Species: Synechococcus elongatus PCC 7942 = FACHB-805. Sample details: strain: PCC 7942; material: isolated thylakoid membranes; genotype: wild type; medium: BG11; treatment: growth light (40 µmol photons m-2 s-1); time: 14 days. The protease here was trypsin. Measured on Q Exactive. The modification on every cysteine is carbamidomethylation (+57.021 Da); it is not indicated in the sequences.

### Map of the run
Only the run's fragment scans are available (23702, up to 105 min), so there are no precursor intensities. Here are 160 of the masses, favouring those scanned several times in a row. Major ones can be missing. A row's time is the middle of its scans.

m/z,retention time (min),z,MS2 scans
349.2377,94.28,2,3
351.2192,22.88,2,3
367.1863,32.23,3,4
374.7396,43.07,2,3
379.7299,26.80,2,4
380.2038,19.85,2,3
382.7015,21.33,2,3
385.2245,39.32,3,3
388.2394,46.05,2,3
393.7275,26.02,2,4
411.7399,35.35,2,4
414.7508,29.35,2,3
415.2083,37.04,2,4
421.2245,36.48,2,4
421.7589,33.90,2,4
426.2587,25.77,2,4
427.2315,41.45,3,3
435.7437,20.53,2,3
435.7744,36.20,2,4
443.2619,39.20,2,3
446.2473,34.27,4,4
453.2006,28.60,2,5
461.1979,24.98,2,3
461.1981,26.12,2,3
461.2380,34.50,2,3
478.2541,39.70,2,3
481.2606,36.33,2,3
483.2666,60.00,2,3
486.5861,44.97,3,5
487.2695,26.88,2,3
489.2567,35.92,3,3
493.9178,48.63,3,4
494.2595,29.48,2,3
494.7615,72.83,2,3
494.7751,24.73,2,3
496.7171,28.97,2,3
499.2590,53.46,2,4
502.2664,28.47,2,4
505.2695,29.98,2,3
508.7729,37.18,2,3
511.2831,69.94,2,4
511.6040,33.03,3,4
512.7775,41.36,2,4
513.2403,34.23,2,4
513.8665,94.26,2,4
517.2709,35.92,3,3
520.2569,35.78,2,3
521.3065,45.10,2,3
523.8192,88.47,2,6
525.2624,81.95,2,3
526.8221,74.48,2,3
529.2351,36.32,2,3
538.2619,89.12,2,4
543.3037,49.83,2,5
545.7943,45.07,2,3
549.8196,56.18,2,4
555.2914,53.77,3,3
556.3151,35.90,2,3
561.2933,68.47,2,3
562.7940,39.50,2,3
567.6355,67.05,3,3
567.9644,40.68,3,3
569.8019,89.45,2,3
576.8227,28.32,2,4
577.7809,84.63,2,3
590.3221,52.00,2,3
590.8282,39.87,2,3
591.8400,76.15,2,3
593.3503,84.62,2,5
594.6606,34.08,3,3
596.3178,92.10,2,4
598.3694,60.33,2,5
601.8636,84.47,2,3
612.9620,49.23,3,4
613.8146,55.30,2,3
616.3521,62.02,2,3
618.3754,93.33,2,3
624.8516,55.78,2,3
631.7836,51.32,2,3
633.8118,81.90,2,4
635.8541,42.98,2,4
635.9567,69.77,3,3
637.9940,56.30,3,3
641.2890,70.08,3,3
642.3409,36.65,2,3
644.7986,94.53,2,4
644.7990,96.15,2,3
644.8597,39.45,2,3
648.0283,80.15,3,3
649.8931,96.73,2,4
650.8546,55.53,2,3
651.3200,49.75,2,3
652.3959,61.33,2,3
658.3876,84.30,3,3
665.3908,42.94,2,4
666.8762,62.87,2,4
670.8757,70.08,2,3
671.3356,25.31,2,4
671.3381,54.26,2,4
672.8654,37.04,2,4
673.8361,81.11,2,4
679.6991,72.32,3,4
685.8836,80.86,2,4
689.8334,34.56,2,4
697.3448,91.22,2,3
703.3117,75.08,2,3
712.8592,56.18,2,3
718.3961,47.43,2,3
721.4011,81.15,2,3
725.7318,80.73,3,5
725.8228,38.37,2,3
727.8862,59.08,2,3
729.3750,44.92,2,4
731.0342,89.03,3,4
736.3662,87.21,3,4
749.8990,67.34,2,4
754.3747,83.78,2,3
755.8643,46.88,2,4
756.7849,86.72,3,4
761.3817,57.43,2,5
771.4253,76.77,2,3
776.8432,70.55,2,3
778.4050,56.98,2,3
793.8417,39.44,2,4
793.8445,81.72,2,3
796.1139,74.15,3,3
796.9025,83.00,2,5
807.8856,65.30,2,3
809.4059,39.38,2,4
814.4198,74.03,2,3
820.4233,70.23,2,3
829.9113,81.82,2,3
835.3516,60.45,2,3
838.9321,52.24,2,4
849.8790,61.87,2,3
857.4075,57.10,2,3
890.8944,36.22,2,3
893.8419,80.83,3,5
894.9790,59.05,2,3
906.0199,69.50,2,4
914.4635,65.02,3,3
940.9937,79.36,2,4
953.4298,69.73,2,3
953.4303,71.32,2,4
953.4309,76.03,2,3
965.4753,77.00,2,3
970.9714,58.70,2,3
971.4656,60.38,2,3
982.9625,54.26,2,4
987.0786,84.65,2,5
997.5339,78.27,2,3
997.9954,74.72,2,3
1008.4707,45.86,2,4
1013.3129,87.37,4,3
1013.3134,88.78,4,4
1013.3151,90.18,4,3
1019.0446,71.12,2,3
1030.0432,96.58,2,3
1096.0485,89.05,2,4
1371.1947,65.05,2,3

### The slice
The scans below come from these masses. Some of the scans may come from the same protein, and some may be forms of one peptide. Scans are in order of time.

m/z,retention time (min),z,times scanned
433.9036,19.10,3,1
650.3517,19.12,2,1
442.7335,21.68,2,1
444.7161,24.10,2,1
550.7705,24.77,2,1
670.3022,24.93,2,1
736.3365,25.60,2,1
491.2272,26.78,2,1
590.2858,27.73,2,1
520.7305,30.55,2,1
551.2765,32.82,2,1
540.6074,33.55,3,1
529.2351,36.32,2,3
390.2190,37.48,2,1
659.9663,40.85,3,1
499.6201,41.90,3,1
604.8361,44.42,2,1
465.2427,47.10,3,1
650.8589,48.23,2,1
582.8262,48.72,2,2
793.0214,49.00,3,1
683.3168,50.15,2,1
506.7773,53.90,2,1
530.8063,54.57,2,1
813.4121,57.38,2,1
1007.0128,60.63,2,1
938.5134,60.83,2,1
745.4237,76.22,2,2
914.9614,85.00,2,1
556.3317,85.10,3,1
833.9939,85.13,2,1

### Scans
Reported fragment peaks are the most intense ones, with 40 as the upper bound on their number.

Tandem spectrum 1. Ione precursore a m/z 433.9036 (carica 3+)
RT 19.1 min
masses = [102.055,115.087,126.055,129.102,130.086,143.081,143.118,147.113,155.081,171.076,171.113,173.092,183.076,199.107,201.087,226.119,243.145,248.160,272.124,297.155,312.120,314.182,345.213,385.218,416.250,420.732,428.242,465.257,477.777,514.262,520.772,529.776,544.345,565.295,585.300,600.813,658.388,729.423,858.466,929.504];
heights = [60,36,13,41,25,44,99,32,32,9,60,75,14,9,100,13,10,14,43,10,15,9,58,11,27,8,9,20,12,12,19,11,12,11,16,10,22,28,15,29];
Fragment assignments:
147.113	y1 +K
248.160	y2 +T
345.213	y3 +P
416.250	y4 +A
544.345	y5 +K
658.388	y6 +N
729.423	y7 +A
858.466	y8 +E
929.504	y9 +A
465.257	y9++
529.776	y10++ +E
565.295	y11++ +A
600.813	y12++ +A
171.113	b2 +VA
129.102	y1-H2O
130.086	y1-NH3
420.732	y8-H2O++
520.772	y10-H2O++
143.118	a2
115.087	internal-AA-CO
143.081	internal-AA
173.092	internal-AE-CO
183.076	internal-AE-H2O
199.107	internal-PT
201.087	internal-AE
243.145	internal-NK
272.124	internal-AAE
314.182	internal-ANK
385.218	internal-ANKA
102.055	Imm-E
ID: VAAEAEANKAPTK
Match probability: 99%
Protein: Uncharacterized protein (Synpcc7942_0843, Q31PZ5)

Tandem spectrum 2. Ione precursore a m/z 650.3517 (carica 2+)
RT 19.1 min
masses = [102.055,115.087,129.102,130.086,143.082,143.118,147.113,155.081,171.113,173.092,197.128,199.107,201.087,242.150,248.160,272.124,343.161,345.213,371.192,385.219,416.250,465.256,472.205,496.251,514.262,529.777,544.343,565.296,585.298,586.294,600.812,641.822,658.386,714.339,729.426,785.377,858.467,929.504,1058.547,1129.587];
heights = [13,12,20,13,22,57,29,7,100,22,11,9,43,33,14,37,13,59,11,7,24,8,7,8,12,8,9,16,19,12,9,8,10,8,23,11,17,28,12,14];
Same neutral mass as scan 1, in a different charge state and at about the same time. Recurring here: that scan's y6, y7, y8, y9, y9++, y10++, y11++ and y12++.
Fragment assignments:
147.113	y1 +K
248.160	y2 +T
345.213	y3 +P
416.250	y4 +A
544.343	y5 +K
658.386	y6 +N
729.426	y7 +A
858.467	y8 +E
929.504	y9 +A
465.256	y9++
1058.547	y10 +E
529.777	y10++
1129.587	y11 +A
565.296	y11++
600.812	y12++ +A
171.113	b2 +VA
242.150	b3 +A
371.192	b4 +E
129.102	y1-H2O
130.086	y1-NH3
143.118	a2
115.087	internal-AA-CO
143.082	internal-AA
173.092	internal-AE-CO
199.107	internal-PT
201.087	internal-AE
272.124	internal-AAE
343.161	internal-AAEA
385.219	internal-ANKA
102.055	Imm-E
ID: VAAEAEANKAPTK
Match probability: 99%
Protein: Uncharacterized protein (Synpcc7942_0843, Q31PZ5)

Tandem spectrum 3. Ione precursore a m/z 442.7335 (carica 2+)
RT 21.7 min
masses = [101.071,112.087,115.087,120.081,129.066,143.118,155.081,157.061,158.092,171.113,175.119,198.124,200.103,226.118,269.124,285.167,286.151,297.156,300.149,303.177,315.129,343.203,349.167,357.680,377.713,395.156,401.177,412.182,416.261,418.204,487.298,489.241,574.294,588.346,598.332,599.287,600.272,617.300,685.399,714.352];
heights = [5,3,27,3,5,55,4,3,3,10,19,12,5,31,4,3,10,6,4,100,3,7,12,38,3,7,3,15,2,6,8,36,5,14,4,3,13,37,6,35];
Fragment assignments:
175.119	y1 +R
303.177	y2 +Q
418.204	y3 +D
489.241	y4 +A
617.300	y5 +Q
714.352	y6 +P
357.680	y6++
171.113	b2 +GL
158.092	y1-NH3
285.167	y2-H2O
286.151	y2-NH3
401.177	y3-NH3
599.287	y5-H2O
600.272	y5-NH3
300.149	y5-H2O++
349.167	y6-NH3++
143.118	a2
198.124	internal-PQ-CO
200.103	internal-QA
226.118	internal-PQ
297.156	internal-PQA
315.129	internal-QAD
412.182	internal-PQAD
101.071	Imm-Q
112.087	Imm-R-NH3
ID: GLPQADQR
Match probability: 99%
Protein: Uncharacterized protein (Synpcc7942_0843, Q31PZ5)

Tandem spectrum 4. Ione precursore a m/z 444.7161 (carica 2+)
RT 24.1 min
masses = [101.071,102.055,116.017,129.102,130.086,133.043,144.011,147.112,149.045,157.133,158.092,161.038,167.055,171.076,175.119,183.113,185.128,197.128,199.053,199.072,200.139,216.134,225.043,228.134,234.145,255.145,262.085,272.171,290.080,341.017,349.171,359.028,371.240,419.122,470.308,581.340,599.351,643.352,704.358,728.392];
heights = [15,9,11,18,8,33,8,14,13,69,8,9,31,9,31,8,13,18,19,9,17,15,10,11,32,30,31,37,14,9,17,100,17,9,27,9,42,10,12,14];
Fragment assignments:
175.119	y1 +R
272.171	y2 +P
371.240	y3 +V
470.308	y4 +V
599.351	y5 +E
728.392	y6 +E
290.080	b2 +CE
419.122	b3 +E
158.092	y1-NH3
255.145	y2-NH3
581.340	y5-H2O
133.043	a1
262.085	a2
102.055	Imm-E
ID: CEEVVPR
Match probability: 99%
Protein: ATP-binding region, ATPase-like (SEM0037, Q79N42)

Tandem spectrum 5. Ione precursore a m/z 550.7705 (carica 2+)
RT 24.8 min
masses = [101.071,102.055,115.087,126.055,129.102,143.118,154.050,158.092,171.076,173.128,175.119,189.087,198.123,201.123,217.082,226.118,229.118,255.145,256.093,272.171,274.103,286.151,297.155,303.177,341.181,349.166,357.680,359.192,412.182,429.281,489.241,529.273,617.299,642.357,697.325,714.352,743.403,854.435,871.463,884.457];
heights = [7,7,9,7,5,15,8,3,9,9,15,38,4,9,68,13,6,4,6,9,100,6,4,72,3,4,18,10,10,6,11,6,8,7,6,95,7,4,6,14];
Compared with scan 3, the neutral mass is about 216.07 Da heavier. Recurring here: that scan's y1, y2, y4, y5, y6 and y6++.
Fragment assignments:
175.119	y1 +R
303.177	y2 +Q
489.241	y4 +AD
617.299	y5 +Q
714.352	y6 +P
357.680	y6++
884.457	y8 +GL
217.082	b2 +SE
274.103	b3 +G
158.092	y1-NH3
286.151	y2-NH3
697.325	y6-NH3
349.166	y6-NH3++
256.093	b3-H2O
189.087	a2
198.123	internal-PQ-CO
226.118	internal-PQ
297.155	internal-PQA
412.182	internal-PQAD
101.071	Imm-Q
102.055	Imm-E
ID: SEGLPQADQR
Match probability: 99%
Protein: Uncharacterized protein (Synpcc7942_0843, Q31PZ5)

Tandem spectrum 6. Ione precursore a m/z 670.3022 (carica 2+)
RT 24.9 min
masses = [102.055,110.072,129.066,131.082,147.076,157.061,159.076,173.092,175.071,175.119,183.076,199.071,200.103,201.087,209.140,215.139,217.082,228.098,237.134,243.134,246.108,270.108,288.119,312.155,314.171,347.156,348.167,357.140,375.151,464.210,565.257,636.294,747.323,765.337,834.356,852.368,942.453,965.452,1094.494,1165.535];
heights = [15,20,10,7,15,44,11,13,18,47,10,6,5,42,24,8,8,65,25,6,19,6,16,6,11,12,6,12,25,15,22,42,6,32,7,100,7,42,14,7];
Fragment assignments:
175.119	y1 +R
464.210	y4 +SSD
565.257	y5 +T
636.294	y6 +A
765.337	y7 +E
852.368	y8 +S
965.452	y9 +L
1094.494	y10 +E
1165.535	y11 +A
175.071	b2 +SS
246.108	b3 +A
375.151	b4 +E
747.323	y7-H2O
834.356	y8-H2O
157.061	b2-H2O
228.098	b3-H2O
357.140	b4-H2O
147.076	a2
347.156	a4
131.082	internal-SA-CO
159.076	internal-SA
173.092	internal-AT
183.076	internal-AE-H2O
199.071	internal-SE-H2O
201.087	internal-AE
215.139	internal-EL-CO
217.082	internal-SE
243.134	internal-EL
270.108	internal-SAE-H2O
288.119	internal-SAE
314.171	internal-AEL
102.055	Imm-E
ID: SSAELSEATSSDR
Match probability: 99%
Protein: ATP-binding region, ATPase-like (SEM0037, Q79N42)

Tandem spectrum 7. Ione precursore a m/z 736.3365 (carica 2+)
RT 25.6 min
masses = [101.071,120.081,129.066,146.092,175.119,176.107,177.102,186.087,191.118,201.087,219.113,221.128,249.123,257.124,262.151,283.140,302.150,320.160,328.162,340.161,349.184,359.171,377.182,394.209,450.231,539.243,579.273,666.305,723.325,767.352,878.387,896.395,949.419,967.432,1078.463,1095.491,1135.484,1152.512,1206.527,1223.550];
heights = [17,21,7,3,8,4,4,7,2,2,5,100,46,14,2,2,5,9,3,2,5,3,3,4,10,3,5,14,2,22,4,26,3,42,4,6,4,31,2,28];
Fragment assignments:
175.119	y1 +R
262.151	y2 +S
349.184	y3 +S
450.231	y4 +T
579.273	y5 +E
666.305	y6 +S
767.352	y7 +T
896.395	y8 +E
967.432	y9 +A
1095.491	y10 +Q
1152.512	y11 +G
1223.550	y12 +A
249.123	b2 +TF
320.160	b3 +A
377.182	b4 +G
878.387	y8-H2O
949.419	y9-H2O
1078.463	y10-NH3
539.243	y10-H2O++
1135.484	y11-NH3
1206.527	y12-NH3
302.150	b3-H2O
359.171	b4-H2O
221.128	a2
129.066	internal-AG
186.087	internal-GQ
191.118	internal-FA-CO
201.087	internal-AE
219.113	internal-FA
257.124	internal-AGQ
328.162	internal-AGQA
101.071	Imm-Q
120.081	Imm-F
ID: TFAGQAETSETSSR
Match probability: 99%
Protein: Uncharacterized protein (Synpcc7942_0843, Q31PZ5)

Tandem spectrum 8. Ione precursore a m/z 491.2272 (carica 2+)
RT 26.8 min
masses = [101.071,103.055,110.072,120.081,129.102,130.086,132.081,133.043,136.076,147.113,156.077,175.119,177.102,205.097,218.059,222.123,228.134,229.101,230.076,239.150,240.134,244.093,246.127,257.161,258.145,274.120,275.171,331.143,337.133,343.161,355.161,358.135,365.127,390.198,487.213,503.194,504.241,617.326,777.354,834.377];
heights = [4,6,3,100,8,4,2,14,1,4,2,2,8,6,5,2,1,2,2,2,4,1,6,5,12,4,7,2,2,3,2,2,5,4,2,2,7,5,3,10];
Fragment assignments:
147.113	y1 +K
275.171	y2 +Q
390.198	y3 +D
504.241	y4 +N
617.326	y5 +L
777.354	y6 +C
834.377	y7 +G
205.097	b2 +FG
365.127	b3 +C
129.102	y1-H2O
130.086	y1-NH3
257.161	y2-H2O
258.145	y2-NH3
487.213	y4-NH3
177.102	a2
337.133	a3
218.059	internal-GC
228.134	internal-LN
230.076	internal-ND
244.093	internal-DQ
246.127	internal-CL-CO
274.120	internal-CL
331.143	internal-GCL
343.161	internal-LND
358.135	internal-NDQ
503.194	internal-CLND
101.071	Imm-Q
120.081	Imm-F
133.043	Imm-C(cam)
ID: FGCLNDQK
Match probability: 99%
Protein: ATP-binding region, ATPase-like (SEM0037, Q79N42)

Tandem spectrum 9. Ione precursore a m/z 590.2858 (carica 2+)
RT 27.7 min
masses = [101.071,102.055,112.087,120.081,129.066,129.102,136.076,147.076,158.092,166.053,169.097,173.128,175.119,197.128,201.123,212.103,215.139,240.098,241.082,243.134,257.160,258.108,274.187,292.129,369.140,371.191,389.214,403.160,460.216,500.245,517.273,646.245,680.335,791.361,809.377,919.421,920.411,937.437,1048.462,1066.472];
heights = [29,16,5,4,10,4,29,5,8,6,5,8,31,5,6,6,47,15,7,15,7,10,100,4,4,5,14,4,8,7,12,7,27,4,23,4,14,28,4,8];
Fragment assignments:
175.119	y1 +R
274.187	y2 +V
389.214	y3 +D
517.273	y4 +Q
680.335	y5 +Y
809.377	y6 +E
937.437	y7 +Q
1066.472	y8 +E
243.134	b2 +LE
371.191	b3 +Q
791.361	b6 +EYQ
158.092	y1-NH3
257.160	y2-NH3
919.421	y7-H2O
920.411	y7-NH3
460.216	y7-H2O++
1048.462	y8-H2O
215.139	a2
240.098	internal-EQ-H2O
258.108	internal-EQ
292.129	internal-YQ
101.071	Imm-Q
102.055	Imm-E
112.087	Imm-R-NH3
136.076	Imm-Y
ID: LEQEYQDVR
Match probability: 99%
Protein: ATP-binding region, ATPase-like (SEM0037, Q79N42)

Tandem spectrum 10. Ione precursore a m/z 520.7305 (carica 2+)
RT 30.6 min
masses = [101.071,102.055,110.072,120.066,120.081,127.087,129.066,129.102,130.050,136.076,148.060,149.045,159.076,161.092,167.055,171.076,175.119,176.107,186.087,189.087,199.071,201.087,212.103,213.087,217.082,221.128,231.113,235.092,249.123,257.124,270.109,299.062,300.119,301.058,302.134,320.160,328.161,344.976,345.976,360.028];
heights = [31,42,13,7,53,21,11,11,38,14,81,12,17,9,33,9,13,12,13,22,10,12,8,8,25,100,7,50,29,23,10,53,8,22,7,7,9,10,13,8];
Compared with scan 7, the neutral mass is about 431.21 Da lighter. Recurring here: scan 7's b2 and b3. Moved by the same mass: that scan's y5 to 148.060 (y1 here), y6 to 235.092 (y2 here).
Fragment assignments:
148.060	y1 +E
235.092	y2 +S
249.123	b2 +TF
320.160	b3 +A
130.050	y1-H2O
217.082	y2-H2O
231.113	b2-H2O
221.128	a2
129.066	internal-AG
161.092	internal-TS-CO
171.076	internal-TS-H2O
186.087	internal-GQ
189.087	internal-TS
201.087	internal-AE
257.124	internal-AGQ
302.134	internal-AET
328.161	internal-AGQA
101.071	Imm-Q
102.055	Imm-E
120.081	Imm-F
ID: TFAGQAETSE
Match probability: 60%
Protein: Uncharacterized protein (Synpcc7942_0843, Q31PZ5), if the peptide is right

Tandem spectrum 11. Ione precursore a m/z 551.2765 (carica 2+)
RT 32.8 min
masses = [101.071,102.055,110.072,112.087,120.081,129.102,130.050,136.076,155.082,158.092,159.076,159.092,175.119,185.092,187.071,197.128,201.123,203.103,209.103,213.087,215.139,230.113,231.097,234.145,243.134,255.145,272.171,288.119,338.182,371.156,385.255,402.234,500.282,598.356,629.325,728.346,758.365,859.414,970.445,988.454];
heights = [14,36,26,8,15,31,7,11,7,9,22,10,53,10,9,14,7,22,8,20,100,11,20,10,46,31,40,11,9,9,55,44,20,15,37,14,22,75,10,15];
Fragment assignments:
175.119	y1 +R
272.171	y2 +P
385.255	y3 +L
500.282	y4 +D
629.325	y5 +E
758.365	y6 +E
859.414	y7 +T
988.454	y8 +E
243.134	b2 +LE
158.092	y1-NH3
255.145	y2-NH3
970.445	y8-H2O
215.139	a2
203.103	internal-ET-CO
213.087	internal-ET-H2O
231.097	internal-ET
102.055	Imm-E
112.087	Imm-R-NH3
ID: LETEEDLPR
Match probability: 99%
Protein: RuBisCO accumulation factor 1 (raf1, Q31Q05)

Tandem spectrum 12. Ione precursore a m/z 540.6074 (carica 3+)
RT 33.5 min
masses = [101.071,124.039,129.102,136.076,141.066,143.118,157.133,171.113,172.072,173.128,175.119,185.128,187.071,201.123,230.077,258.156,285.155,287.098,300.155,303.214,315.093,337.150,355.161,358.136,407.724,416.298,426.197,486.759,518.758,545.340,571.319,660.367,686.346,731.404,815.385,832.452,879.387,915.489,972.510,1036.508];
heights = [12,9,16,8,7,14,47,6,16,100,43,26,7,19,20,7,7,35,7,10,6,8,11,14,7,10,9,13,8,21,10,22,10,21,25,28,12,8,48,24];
Fragment assignments:
175.119	y1 +R
303.214	y2 +K
416.298	y3 +I
545.340	y4 +E
660.367	y5 +D
731.404	y6 +A
832.452	y7 +T
1036.508	y9 +GM(+15.99)
518.758	y9++
185.128	b2 +IA
300.155	b3 +D
407.724	y7-H2O++
915.489	y8-CH4SO
972.510	y9-CH4SO
486.759	y9-CH4SO++
157.133	a2
285.155	internal-NGI
287.098	internal-DNG
358.136	internal-ADNG
ID: IADNGIGM(+15.99)TADEIKR
Match probability: 99%
Protein: ATP-binding region, ATPase-like (SEM0037, Q79N42)

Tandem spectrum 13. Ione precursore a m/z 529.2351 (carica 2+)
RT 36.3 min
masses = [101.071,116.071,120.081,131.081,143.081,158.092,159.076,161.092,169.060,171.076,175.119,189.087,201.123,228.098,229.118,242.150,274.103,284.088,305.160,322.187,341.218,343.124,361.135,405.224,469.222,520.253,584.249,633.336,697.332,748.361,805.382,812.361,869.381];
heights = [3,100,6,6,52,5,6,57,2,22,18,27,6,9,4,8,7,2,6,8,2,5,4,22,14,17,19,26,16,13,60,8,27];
Fragment assignments:
175.119	y1 +R
322.187	y2 +F
469.222	y3 +M(+15.99)
584.249	y4 +D
697.332	y5 +L
812.361	y6 +D
869.381	y7 +G
189.087	b2 +ST
361.135	b4 +GD
158.092	y1-NH3
305.160	y2-NH3
405.224	y3-CH4SO
520.253	y4-CH4SO
633.336	y5-CH4SO
748.361	y6-CH4SO
805.382	y7-CH4SO
171.076	b2-H2O
228.098	b3-H2O
343.124	b4-H2O
161.092	a2
131.081	internal-TG-CO
159.076	internal-TG
201.123	internal-DL-CO
229.118	internal-DL
274.103	internal-TGD
120.081	Imm-F
ID: STGDLDM(+15.99)FR
Match probability: 99%
Protein: Uncharacterized protein (Synpcc7942_0843, Q31PZ5)

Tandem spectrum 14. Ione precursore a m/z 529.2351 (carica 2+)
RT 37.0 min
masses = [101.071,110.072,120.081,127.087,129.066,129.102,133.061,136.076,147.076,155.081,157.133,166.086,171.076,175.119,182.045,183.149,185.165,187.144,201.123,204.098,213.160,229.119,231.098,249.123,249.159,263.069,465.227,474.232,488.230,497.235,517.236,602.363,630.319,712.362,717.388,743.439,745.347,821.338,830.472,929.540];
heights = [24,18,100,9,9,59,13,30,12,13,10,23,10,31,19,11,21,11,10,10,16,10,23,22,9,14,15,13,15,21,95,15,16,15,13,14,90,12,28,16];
Fragment assignments:
166.086	y1 +F
517.236	b5
630.319	b6 +L
745.347	b7 +D
249.123	y2-CH4SO
497.235	precursor-CH4SO++
120.081	Imm-F
ID: RSTGDLDM(+15.99)F
Match probability: 99%
Protein: Uncharacterized protein (Synpcc7942_0843, Q31PZ5)

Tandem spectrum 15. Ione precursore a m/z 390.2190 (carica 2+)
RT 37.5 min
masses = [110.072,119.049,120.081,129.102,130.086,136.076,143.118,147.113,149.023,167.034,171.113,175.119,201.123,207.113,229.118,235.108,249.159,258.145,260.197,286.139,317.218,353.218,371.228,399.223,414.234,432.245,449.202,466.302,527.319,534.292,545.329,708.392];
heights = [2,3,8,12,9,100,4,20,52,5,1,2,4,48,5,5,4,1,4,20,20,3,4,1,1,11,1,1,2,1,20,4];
Fragment assignments:
147.113	y1 +K
317.218	y3 +IG
545.329	y5 +EV
708.392	y6 +Y
235.108	b2 +AY
129.102	y1-H2O
130.086	y1-NH3
527.319	y5-H2O
207.113	a2
143.118	internal-IG-CO
171.113	internal-IG
201.123	internal-EV-CO
229.118	internal-EV
399.223	internal-EVIG
136.076	Imm-Y
ID: AYEVIGK
Match probability: 60%
Protein: Peptidase M14, carboxypeptidase A (SEC0015, Q8KPU3), if the peptide is right

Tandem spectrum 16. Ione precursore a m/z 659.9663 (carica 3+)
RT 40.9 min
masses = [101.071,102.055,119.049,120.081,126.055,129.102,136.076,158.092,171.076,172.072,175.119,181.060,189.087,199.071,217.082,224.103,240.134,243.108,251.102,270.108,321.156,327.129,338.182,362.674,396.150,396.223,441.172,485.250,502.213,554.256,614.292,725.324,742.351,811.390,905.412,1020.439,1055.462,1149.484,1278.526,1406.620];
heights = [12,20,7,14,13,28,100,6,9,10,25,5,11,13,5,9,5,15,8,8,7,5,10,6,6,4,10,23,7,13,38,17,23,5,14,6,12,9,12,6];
Fragment assignments:
175.119	y1 +R
338.182	y2 +Y
485.250	y3 +F
614.292	y4 +E
742.351	y5 +Q
905.412	y6 +Y
1020.439	y7 +D
1149.484	y8 +E
1278.526	y9 +E
1406.620	y10 +K
217.082	b2 +ES
158.092	y1-NH3
321.156	y2-NH3
725.324	y5-NH3
362.674	y5-H2O++
502.213	y7-NH3++
199.071	b2-H2O
270.108	b3-H2O
327.129	b4-H2O
441.172	b5-H2O
554.256	b6-H2O
811.390	b8-H2O
1055.462	b10-H2O
102.055	a1
189.087	a2
172.072	internal-GN
243.108	internal-AGN
101.071	Imm-Q
120.081	Imm-F
136.076	Imm-Y
ID: ESAGNLKEEDYQEFYR
Match probability: 99%
Protein: ATP-binding region, ATPase-like (SEM0037, Q79N42)

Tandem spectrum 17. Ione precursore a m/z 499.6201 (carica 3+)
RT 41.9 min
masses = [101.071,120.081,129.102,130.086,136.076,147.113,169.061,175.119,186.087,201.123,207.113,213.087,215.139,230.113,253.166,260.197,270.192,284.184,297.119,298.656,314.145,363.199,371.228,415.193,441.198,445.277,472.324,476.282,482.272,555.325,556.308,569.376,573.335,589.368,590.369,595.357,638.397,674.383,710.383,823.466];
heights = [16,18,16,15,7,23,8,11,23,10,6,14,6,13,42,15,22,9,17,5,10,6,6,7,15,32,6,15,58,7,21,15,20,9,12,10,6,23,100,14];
Fragment assignments:
147.113	y1 +K
260.197	y2 +I
445.277	y4 +GQ
573.335	y5 +Q
674.383	y6 +T
270.192	b2 +LR
482.272	b4 +PD
595.357	b5 +I
710.383	b6 +D
823.466	b7 +L
129.102	y1-H2O
130.086	y1-NH3
371.228	y3-NH3
556.308	y5-NH3
253.166	b2-NH3
175.119	b3-H2O++
186.087	internal-QG
213.087	internal-PD
215.139	internal-LT
230.113	internal-TQ
314.145	internal-QGQ
415.193	internal-TQGQ
441.198	internal-PDID
101.071	Imm-Q
ID: LRPDIDLTQGQIK
Match probability: 99%
Protein: ATP-binding region, ATPase-like (SEM0037, Q79N42)

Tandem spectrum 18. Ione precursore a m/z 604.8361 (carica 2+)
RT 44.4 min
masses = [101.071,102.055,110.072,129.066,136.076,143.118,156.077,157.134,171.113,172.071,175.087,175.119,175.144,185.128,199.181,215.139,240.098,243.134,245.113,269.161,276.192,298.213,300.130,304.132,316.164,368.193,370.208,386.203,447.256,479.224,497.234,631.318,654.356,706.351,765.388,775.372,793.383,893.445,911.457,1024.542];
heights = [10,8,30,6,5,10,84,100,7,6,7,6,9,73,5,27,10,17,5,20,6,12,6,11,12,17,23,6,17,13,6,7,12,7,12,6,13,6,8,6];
Fragment assignments:
156.077	y1 +H
269.161	y2 +I
370.208	y3 +T
654.356	y6 +GNI
911.457	y8 +EQ
1024.542	y9 +L
185.128	b2 +AI
298.213	b3 +L
765.388	y7-NH3
893.445	y8-H2O
157.134	a2
172.071	internal-GN
215.139	internal-IT
243.134	internal-LE
300.130	internal-QGN
386.203	internal-GNIT
101.071	Imm-Q
102.055	Imm-E
110.072	Imm-H
ID: AILEQGNITIH
Match probability: 99%
Protein: ATP-binding region, ATPase-like (SEM0037, Q79N42)

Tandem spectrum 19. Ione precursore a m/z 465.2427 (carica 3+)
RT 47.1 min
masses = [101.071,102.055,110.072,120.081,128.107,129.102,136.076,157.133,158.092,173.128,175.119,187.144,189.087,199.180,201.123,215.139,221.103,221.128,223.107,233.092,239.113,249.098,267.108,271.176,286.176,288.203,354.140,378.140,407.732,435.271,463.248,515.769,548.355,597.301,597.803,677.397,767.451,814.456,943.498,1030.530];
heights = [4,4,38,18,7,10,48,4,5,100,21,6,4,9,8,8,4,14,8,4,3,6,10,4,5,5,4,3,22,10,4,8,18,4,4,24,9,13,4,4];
Fragment assignments:
175.119	y1 +R
288.203	y2 +L
435.271	y3 +F
548.355	y4 +I
677.397	y5 +E
814.456	y6 +H
407.732	y6++
943.498	y7 +E
1030.530	y8 +S
515.769	y8++
597.301	y9++ +Y
201.123	b2 +SL
158.092	y1-NH3
271.176	y2-NH3
463.248	y7-H2O++
173.128	a2
239.113	internal-EH-CO
249.098	internal-EH-H2O
267.108	internal-EH
354.140	internal-SEH
102.055	Imm-E
110.072	Imm-H
120.081	Imm-F
136.076	Imm-Y
597.803	y9++ isotope
ID: SLYSEHEIFLR
Match probability: 99%
Protein: ATP-binding region, ATPase-like (SEM0037, Q79N42)

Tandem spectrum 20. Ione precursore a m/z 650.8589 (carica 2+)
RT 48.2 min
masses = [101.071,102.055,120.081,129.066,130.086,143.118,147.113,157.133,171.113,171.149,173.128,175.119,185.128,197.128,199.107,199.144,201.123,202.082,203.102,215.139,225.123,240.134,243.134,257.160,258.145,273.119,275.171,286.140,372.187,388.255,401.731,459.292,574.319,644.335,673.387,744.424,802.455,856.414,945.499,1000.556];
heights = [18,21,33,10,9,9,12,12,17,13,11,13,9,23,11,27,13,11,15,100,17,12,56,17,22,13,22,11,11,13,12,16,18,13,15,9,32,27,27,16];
Fragment assignments:
147.113	y1 +K
275.171	y2 +Q
388.255	y3 +I
459.292	y4 +A
574.319	y5 +D
673.387	y6 +V
744.424	y7 +A
945.499	y9 +SN
243.134	b2 +EL
130.086	y1-NH3
257.160	y2-H2O
258.145	y2-NH3
225.123	b2-H2O
102.055	a1
215.139	a2
143.118	internal-AV-CO
157.133	internal-AI-CO
171.113	internal-AV
173.128	internal-IS-CO
185.128	internal-AI
201.123	internal-IS
202.082	internal-SN
273.119	internal-SNA
286.140	internal-AVD
372.187	internal-SNAV
101.071	Imm-Q
ID: ELISNAVDAIQK
Match probability: 99%
Protein: ATP-binding region, ATPase-like (SEM0037, Q79N42)

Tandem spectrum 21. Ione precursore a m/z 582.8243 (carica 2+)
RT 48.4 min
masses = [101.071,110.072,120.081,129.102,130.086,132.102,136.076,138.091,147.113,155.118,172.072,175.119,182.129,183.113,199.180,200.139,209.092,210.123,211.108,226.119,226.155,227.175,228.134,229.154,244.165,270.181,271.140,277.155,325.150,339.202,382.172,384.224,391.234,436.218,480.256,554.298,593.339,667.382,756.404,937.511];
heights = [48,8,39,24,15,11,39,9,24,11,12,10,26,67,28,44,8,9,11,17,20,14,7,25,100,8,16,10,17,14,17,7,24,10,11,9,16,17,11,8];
Fragment assignments:
147.113	y1 +K
244.165	y2 +P
391.234	y3 +F
554.298	y4 +Y
667.382	y5 +L
937.511	y8 +NGV
228.134	b2 +QV
129.102	y1-H2O
130.086	y1-NH3
226.155	y2-H2O
210.123	b2-H2O
211.108	b2-NH3
325.150	b3-NH3
382.172	b4-NH3
480.256	b5-H2O
593.339	b6-H2O
756.404	b7-H2O
101.071	a1
200.139	a2
172.072	internal-NG
270.181	internal-GVL
271.140	internal-VNG
277.155	internal-LY
384.224	internal-NGVL
120.081	Imm-F
136.076	Imm-Y
ID: QVNGVLYFPK
Match probability: 99%
Protein: ATP-binding region, ATPase-like (SEM0037, Q79N42)

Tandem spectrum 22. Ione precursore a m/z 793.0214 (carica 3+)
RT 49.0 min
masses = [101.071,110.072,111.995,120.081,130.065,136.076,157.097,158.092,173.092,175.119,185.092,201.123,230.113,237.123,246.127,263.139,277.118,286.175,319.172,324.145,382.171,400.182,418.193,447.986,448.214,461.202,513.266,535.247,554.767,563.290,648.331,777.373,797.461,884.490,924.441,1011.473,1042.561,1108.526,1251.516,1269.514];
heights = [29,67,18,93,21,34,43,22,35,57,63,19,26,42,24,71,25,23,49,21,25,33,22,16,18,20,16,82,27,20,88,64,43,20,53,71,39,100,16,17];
Fragment assignments:
175.119	y1 +R
319.172	y3 +GS
448.214	y4 +E
535.247	y5 +S
648.331	y6 +L
777.373	y7 +E
924.441	y8 +F
1011.473	y9 +S
1108.526	y10 +P
554.767	y10++
230.113	b3 +GAT
563.290	b6 +PVH
158.092	y1-NH3
1251.516	b12-H2O
101.071	a2
157.097	internal-SP-CO
173.092	internal-AT
185.092	internal-SP
201.123	internal-LS
277.118	internal-FE
324.145	internal-HW
461.202	internal-PSFE
110.072	Imm-H
120.081	Imm-F
ID: GATPVHWTCDGSPSFELSEGSR
Match probability: 99%
Protein: ATP-binding region, ATPase-like (SEM0037, Q79N42)

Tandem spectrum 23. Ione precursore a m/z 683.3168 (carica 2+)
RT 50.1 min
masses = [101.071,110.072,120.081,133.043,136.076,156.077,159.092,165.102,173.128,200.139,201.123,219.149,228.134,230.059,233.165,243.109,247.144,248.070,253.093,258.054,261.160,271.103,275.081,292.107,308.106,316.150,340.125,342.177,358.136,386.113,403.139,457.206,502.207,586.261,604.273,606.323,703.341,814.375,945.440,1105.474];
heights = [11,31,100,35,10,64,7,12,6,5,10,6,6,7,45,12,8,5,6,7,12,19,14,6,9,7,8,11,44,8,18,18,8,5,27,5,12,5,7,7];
Fragment assignments:
156.077	y1 +H
271.103	y2 +D
358.136	y3 +S
457.206	y4 +V
604.273	y5 +F
703.341	y6 +V
945.440	y8 +NQ
1105.474	y9 +C
261.160	b2 +LF
253.093	y2-H2O
340.125	y3-H2O
586.261	y5-H2O
814.375	y7-NH3
233.165	a2
200.139	internal-QV-CO
219.149	internal-VF-CO
228.134	internal-QV
243.109	internal-NQ
247.144	internal-VF
275.081	internal-CN
308.106	internal-FC
342.177	internal-NQV
403.139	internal-CNQ
502.207	internal-CNQV
101.071	Imm-Q
110.072	Imm-H
120.081	Imm-F
133.043	Imm-C(cam)
ID: LFCNQVFVSDH
Match probability: 99%
Protein: ATP-binding region, ATPase-like (SEM0037, Q79N42)

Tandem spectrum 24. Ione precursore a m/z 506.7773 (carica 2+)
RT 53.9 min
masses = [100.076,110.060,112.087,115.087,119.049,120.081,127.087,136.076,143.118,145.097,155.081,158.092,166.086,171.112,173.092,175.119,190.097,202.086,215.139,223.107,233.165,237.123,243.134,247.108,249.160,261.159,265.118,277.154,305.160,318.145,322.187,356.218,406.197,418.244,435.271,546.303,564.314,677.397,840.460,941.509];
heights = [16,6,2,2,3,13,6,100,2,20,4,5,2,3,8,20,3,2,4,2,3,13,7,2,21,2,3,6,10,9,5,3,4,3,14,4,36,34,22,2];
Fragment assignments:
175.119	y1 +R
322.187	y2 +F
435.271	y3 +L
564.314	y4 +E
677.397	y5 +I
840.460	y6 +Y
941.509	y7 +T
173.092	b2 +AT
158.092	y1-NH3
305.160	y2-NH3
418.244	y3-NH3
546.303	y4-H2O
155.081	b2-H2O
318.145	b3-H2O
145.097	a2
215.139	internal-IE-CO
233.165	internal-LF-CO
237.123	internal-TY-CO
243.134	internal-IE
247.108	internal-TY-H2O
249.160	internal-YI-CO
261.159	internal-LF
265.118	internal-TY
277.154	internal-YI
356.218	internal-IEL
406.197	internal-YIE
112.087	Imm-R-NH3
120.081	Imm-F
136.076	Imm-Y
ID: ATYIELFR
Match probability: 99%
Protein: ATP-binding region, ATPase-like (SEM0037, Q79N42)

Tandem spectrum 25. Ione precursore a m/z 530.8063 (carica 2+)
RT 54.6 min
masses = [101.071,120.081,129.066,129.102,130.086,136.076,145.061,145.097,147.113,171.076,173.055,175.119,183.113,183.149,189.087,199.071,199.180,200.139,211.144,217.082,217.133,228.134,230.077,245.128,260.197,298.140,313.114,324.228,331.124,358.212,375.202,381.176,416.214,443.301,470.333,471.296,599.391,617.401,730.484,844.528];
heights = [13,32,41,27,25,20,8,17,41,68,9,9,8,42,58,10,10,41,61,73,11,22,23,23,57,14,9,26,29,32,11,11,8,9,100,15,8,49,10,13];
Fragment assignments:
147.113	y1 +K
260.197	y2 +I
470.333	y4 +PI
617.401	y5 +F
730.484	y6 +I
844.528	y7 +N
217.082	b2 +TD
331.124	b3 +N
129.102	y1-H2O
130.086	y1-NH3
199.071	b2-H2O
313.114	b3-H2O
189.087	a2
183.149	internal-PI-CO
200.139	internal-NI-CO
211.144	internal-PI
217.133	internal-FP-CO
228.134	internal-NI
230.077	internal-DN
245.128	internal-FP
324.228	internal-PII
358.212	internal-IFP
375.202	internal-NIF
471.296	internal-IFPI
120.081	Imm-F
ID: TDNIFPIIK
Match probability: 99%
Protein: ATP-binding region, ATPase-like (SEM0037, Q79N42)

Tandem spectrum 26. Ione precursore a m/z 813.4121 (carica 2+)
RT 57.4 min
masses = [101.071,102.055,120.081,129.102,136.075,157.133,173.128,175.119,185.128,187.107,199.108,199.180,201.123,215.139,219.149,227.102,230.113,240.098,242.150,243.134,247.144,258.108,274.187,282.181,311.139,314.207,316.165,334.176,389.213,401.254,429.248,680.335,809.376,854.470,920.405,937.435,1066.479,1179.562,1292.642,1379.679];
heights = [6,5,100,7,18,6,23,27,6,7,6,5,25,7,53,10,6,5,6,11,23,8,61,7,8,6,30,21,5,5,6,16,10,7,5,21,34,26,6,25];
Compared with scan 9, the neutral mass is about 446.25 Da heavier. Shared peaks include scan 9's y1, y2, y3, y5, y6, y7 and y8.
Fragment assignments:
175.119	y1 +R
274.187	y2 +V
389.213	y3 +D
680.335	y5 +YQ
809.376	y6 +E
937.435	y7 +Q
1066.479	y8 +E
1179.562	y9 +L
1292.642	y10 +L
1379.679	y11 +S
247.144	b2 +FV
334.176	b3 +S
920.405	y7-NH3
316.165	b3-H2O
429.248	b4-H2O
219.149	a2
173.128	internal-SL-CO
187.107	internal-VS
201.123	internal-SL
215.139	internal-LE-CO
230.113	internal-EQ-CO
240.098	internal-EQ-H2O
243.134	internal-LE
258.108	internal-EQ
314.207	internal-SLL
101.071	Imm-Q
102.055	Imm-E
120.081	Imm-F
136.075	Imm-Y
ID: FVSLLEQEYQDVR
Match probability: 99%
Protein: ATP-binding region, ATPase-like (SEM0037, Q79N42)

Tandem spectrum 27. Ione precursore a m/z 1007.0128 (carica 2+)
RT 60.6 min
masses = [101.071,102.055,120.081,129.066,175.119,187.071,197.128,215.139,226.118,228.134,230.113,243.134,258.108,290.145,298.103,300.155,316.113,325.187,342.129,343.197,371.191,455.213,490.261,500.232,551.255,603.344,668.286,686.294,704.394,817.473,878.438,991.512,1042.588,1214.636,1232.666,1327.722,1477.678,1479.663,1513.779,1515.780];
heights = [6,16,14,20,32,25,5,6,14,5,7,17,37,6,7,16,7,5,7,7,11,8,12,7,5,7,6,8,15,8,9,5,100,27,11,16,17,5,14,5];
Fragment assignments:
175.119	y1 +R
290.145	y2 +D
490.261	y4 +SI
603.344	y5 +L
704.394	y6 +T
817.473	y7 +I
1042.588	y9 +PQ
1214.636	y11 +GD
1327.722	y12 +I
1513.779	y14 +GE
129.066	b2 +AG
258.108	b3 +E
371.191	b4 +L
500.232	b5 +E
686.294	b7 +GE
668.286	b7-H2O
101.071	a2
230.113	a3
343.197	a4
187.071	internal-GE
197.128	internal-IT-H2O
215.139	internal-IT
226.118	internal-PQ
243.134	internal-EL
298.103	internal-EGE-H2O
300.155	internal-GEL
316.113	internal-EGE
102.055	Imm-E
ID: AGELEGEIGDPQITLSIDR
Match probability: 99%
Protein: ATP-binding region, ATPase-like (SEM0037, Q79N42)

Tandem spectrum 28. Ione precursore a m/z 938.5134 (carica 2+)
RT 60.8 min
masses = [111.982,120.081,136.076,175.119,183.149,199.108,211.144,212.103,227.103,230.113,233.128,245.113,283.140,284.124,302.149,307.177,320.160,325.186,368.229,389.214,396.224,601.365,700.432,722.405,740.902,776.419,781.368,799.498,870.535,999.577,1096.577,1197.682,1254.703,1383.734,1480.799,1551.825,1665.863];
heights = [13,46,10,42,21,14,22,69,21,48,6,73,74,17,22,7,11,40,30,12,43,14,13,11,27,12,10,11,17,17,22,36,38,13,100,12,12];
Fragment assignments:
175.119	y1 +R
389.214	y3 +VD
601.365	y5 +LV
700.432	y6 +V
799.498	y7 +V
870.535	y8 +A
999.577	y9 +E
1197.682	y11 +PT
1254.703	y12 +G
1383.734	y13 +E
1480.799	y14 +P
740.902	y14++
1551.825	y15 +A
776.419	y15++
1665.863	y16 +N
211.144	b2 +LP
325.186	b3 +N
396.224	b4 +A
307.177	b3-H2O
183.149	a2
368.229	a4
199.108	internal-PT
212.103	internal-PN
227.103	internal-PE
283.140	internal-PNA
284.124	internal-PEG
ID: LPNAPEGPTEAVVLVVDR
Match probability: 99%
Protein: RuBisCO accumulation factor 1 (raf1, Q31Q05)

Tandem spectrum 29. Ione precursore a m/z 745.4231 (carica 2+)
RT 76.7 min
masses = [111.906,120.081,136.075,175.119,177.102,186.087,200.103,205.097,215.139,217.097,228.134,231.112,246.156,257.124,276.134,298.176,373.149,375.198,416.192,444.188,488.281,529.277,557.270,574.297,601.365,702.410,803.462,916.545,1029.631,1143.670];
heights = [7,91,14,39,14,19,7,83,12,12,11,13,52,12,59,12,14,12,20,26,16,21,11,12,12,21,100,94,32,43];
Fragment assignments:
175.119	y1 +R
246.156	y2 +A
375.198	y3 +E
488.281	y4 +L
601.365	y5 +I
702.410	y6 +T
803.462	y7 +T
916.545	y8 +L
1029.631	y9 +L
1143.670	y10 +N
205.097	b2 +FG
276.134	b3 +A
574.297	b6 +ANL
444.188	b5-NH3
557.270	b6-NH3
177.102	a2
186.087	internal-AN
200.103	internal-GAA
215.139	internal-LT
228.134	internal-NL
257.124	internal-AAN
120.081	Imm-F
ID: FGAANLLTTILEAR
Match probability: 99%
Protein: DUF1611 domain-containing protein (Synpcc7942_2372, Q31KL7)

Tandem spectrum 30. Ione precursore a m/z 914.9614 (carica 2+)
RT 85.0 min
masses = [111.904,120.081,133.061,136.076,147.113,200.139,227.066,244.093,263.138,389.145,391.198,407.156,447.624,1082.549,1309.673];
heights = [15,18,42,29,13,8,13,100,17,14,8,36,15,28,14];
Fragment assignments:
147.113	y1 +K
1082.549	y9
1309.673	y11 +NI
244.093	b2 +DQ
407.156	b3 +Y
227.066	b2-NH3
389.145	b3-H2O
391.198	internal-YLN
120.081	Imm-F
136.076	Imm-Y
ID: DQYLNIWSDLSTFVK
Match probability: 90%
Protein: ATP-binding region, ATPase-like (SEM0037, Q79N42)

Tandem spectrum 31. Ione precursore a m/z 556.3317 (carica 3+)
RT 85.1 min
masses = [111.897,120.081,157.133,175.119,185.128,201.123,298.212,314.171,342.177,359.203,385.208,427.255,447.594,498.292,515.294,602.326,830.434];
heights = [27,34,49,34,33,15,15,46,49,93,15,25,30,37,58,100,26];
Fragment assignments:
175.119	y1 +R
359.203	y3 +PS
515.294	y5 +GV
602.326	y6 +S
830.434	y8 +DL
185.128	b2 +AL
298.212	b3 +I
427.255	b4 +E
498.292	b5 +A
342.177	y3-NH3
157.133	a2
201.123	internal-LS
314.171	internal-IEA
ID: ALIEALLLDLSGVPSR
Match probability: 99%
Protein: RuBisCO accumulation factor 1 (raf1, Q31Q05)

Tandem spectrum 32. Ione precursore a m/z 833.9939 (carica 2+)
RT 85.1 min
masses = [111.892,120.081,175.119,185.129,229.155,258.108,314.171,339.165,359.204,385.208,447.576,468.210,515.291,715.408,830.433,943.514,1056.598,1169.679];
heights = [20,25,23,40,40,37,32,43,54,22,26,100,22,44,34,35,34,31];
The same neutral mass as scan 31, at another charge and at about the same time. Shared peaks include scan 31's b2, y1, y3, y5 and y8.
Fragment assignments:
175.119	y1 +R
359.204	y3 +PS
515.291	y5 +GV
715.408	y7 +LS
830.433	y8 +D
943.514	y9 +L
1056.598	y10 +L
1169.679	y11 +L
185.129	b2 +AL
314.171	internal-IEA
ID: ALIEALLLDLSGVPSR
Match probability: 99%
Protein: RuBisCO accumulation factor 1 (raf1, Q31Q05)

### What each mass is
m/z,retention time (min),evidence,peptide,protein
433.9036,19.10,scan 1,VAAEAEANKAPTK,Uncharacterized protein (Q31PZ5)
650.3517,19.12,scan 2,VAAEAEANKAPTK,Uncharacterized protein (Q31PZ5)
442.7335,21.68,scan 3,GLPQADQR,Uncharacterized protein (Q31PZ5)
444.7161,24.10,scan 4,CEEVVPR,"ATP-binding region, ATPase-like (Q79N42)"
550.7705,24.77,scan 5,SEGLPQADQR,Uncharacterized protein (Q31PZ5)
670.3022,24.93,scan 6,SSAELSEATSSDR,"ATP-binding region, ATPase-like (Q79N42)"
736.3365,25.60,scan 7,TFAGQAETSETSSR,Uncharacterized protein (Q31PZ5)
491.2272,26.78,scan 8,FGCLNDQK,"ATP-binding region, ATPase-like (Q79N42)"
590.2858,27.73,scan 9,LEQEYQDVR,"ATP-binding region, ATPase-like (Q79N42)"
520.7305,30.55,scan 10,TFAGQAETSE (uncertain),"Uncharacterized protein (Q31PZ5), if the peptide is right"
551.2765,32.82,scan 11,LETEEDLPR,raf1
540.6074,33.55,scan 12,IADNGIGM(+15.99)TADEIKR,"ATP-binding region, ATPase-like (Q79N42)"
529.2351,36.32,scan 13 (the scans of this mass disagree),STGDLDM(+15.99)FR,Uncharacterized protein (Q31PZ5)
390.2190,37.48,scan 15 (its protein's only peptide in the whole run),AYEVIGK (uncertain),"Peptidase M14, carboxypeptidase A (Q8KPU3), if the peptide is right (rests on one peptide)"
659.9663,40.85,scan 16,ESAGNLKEEDYQEFYR,"ATP-binding region, ATPase-like (Q79N42)"
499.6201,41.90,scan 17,LRPDIDLTQGQIK,"ATP-binding region, ATPase-like (Q79N42)"
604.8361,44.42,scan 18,AILEQGNITIH,"ATP-binding region, ATPase-like (Q79N42)"
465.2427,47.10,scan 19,SLYSEHEIFLR,"ATP-binding region, ATPase-like (Q79N42)"
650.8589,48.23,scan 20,ELISNAVDAIQK,"ATP-binding region, ATPase-like (Q79N42)"
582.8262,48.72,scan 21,QVNGVLYFPK,"ATP-binding region, ATPase-like (Q79N42)"
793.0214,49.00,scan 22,GATPVHWTCDGSPSFELSEGSR,"ATP-binding region, ATPase-like (Q79N42)"
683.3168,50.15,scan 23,LFCNQVFVSDH,"ATP-binding region, ATPase-like (Q79N42)"
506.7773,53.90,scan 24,ATYIELFR,"ATP-binding region, ATPase-like (Q79N42)"
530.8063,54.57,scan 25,TDNIFPIIK,"ATP-binding region, ATPase-like (Q79N42)"
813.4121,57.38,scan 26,FVSLLEQEYQDVR,"ATP-binding region, ATPase-like (Q79N42)"
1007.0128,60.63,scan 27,AGELEGEIGDPQITLSIDR,"ATP-binding region, ATPase-like (Q79N42)"
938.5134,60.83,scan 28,LPNAPEGPTEAVVLVVDR,raf1
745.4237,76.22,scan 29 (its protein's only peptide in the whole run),FGAANLLTTILEAR,DUF1611 domain-containing protein (Q31KL7) (rests on one peptide)
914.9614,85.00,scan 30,DQYLNIWSDLSTFVK,"ATP-binding region, ATPase-like (Q79N42)"
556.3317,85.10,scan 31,ALIEALLLDLSGVPSR,raf1
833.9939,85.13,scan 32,ALIEALLLDLSGVPSR,raf1

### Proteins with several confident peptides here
- Scans 1, 2, 3, 5, 7, 13 and 14: 6 peptides of Uncharacterized protein (Synpcc7942_0843, Q31PZ5). These scans cover residues 81-90, 98-124 and 126-135 of its 143 residues. Scan 10 may belong here too.
- Scans 4, 6, 8, 9, 12, 16, 17, 18, 19, 20, 21, 22, 23, 24, 25, 26, 27 and 30: 18 peptides of ATP-binding region, ATPase-like (SEM0037, Q79N42). These scans cover residues 2-21, 23-45, 52-70, 77-91, 144-165, 220-235, 257-297, 350-372, 385-397, 434-441 and 458-470 of its 638 residues.
- Scans 11, 28, 31 and 32: 3 peptides of RuBisCO accumulation factor 1 (raf1, Q31Q05). These scans cover residues 184-199, 209-217 and 280-297 of its 356 residues.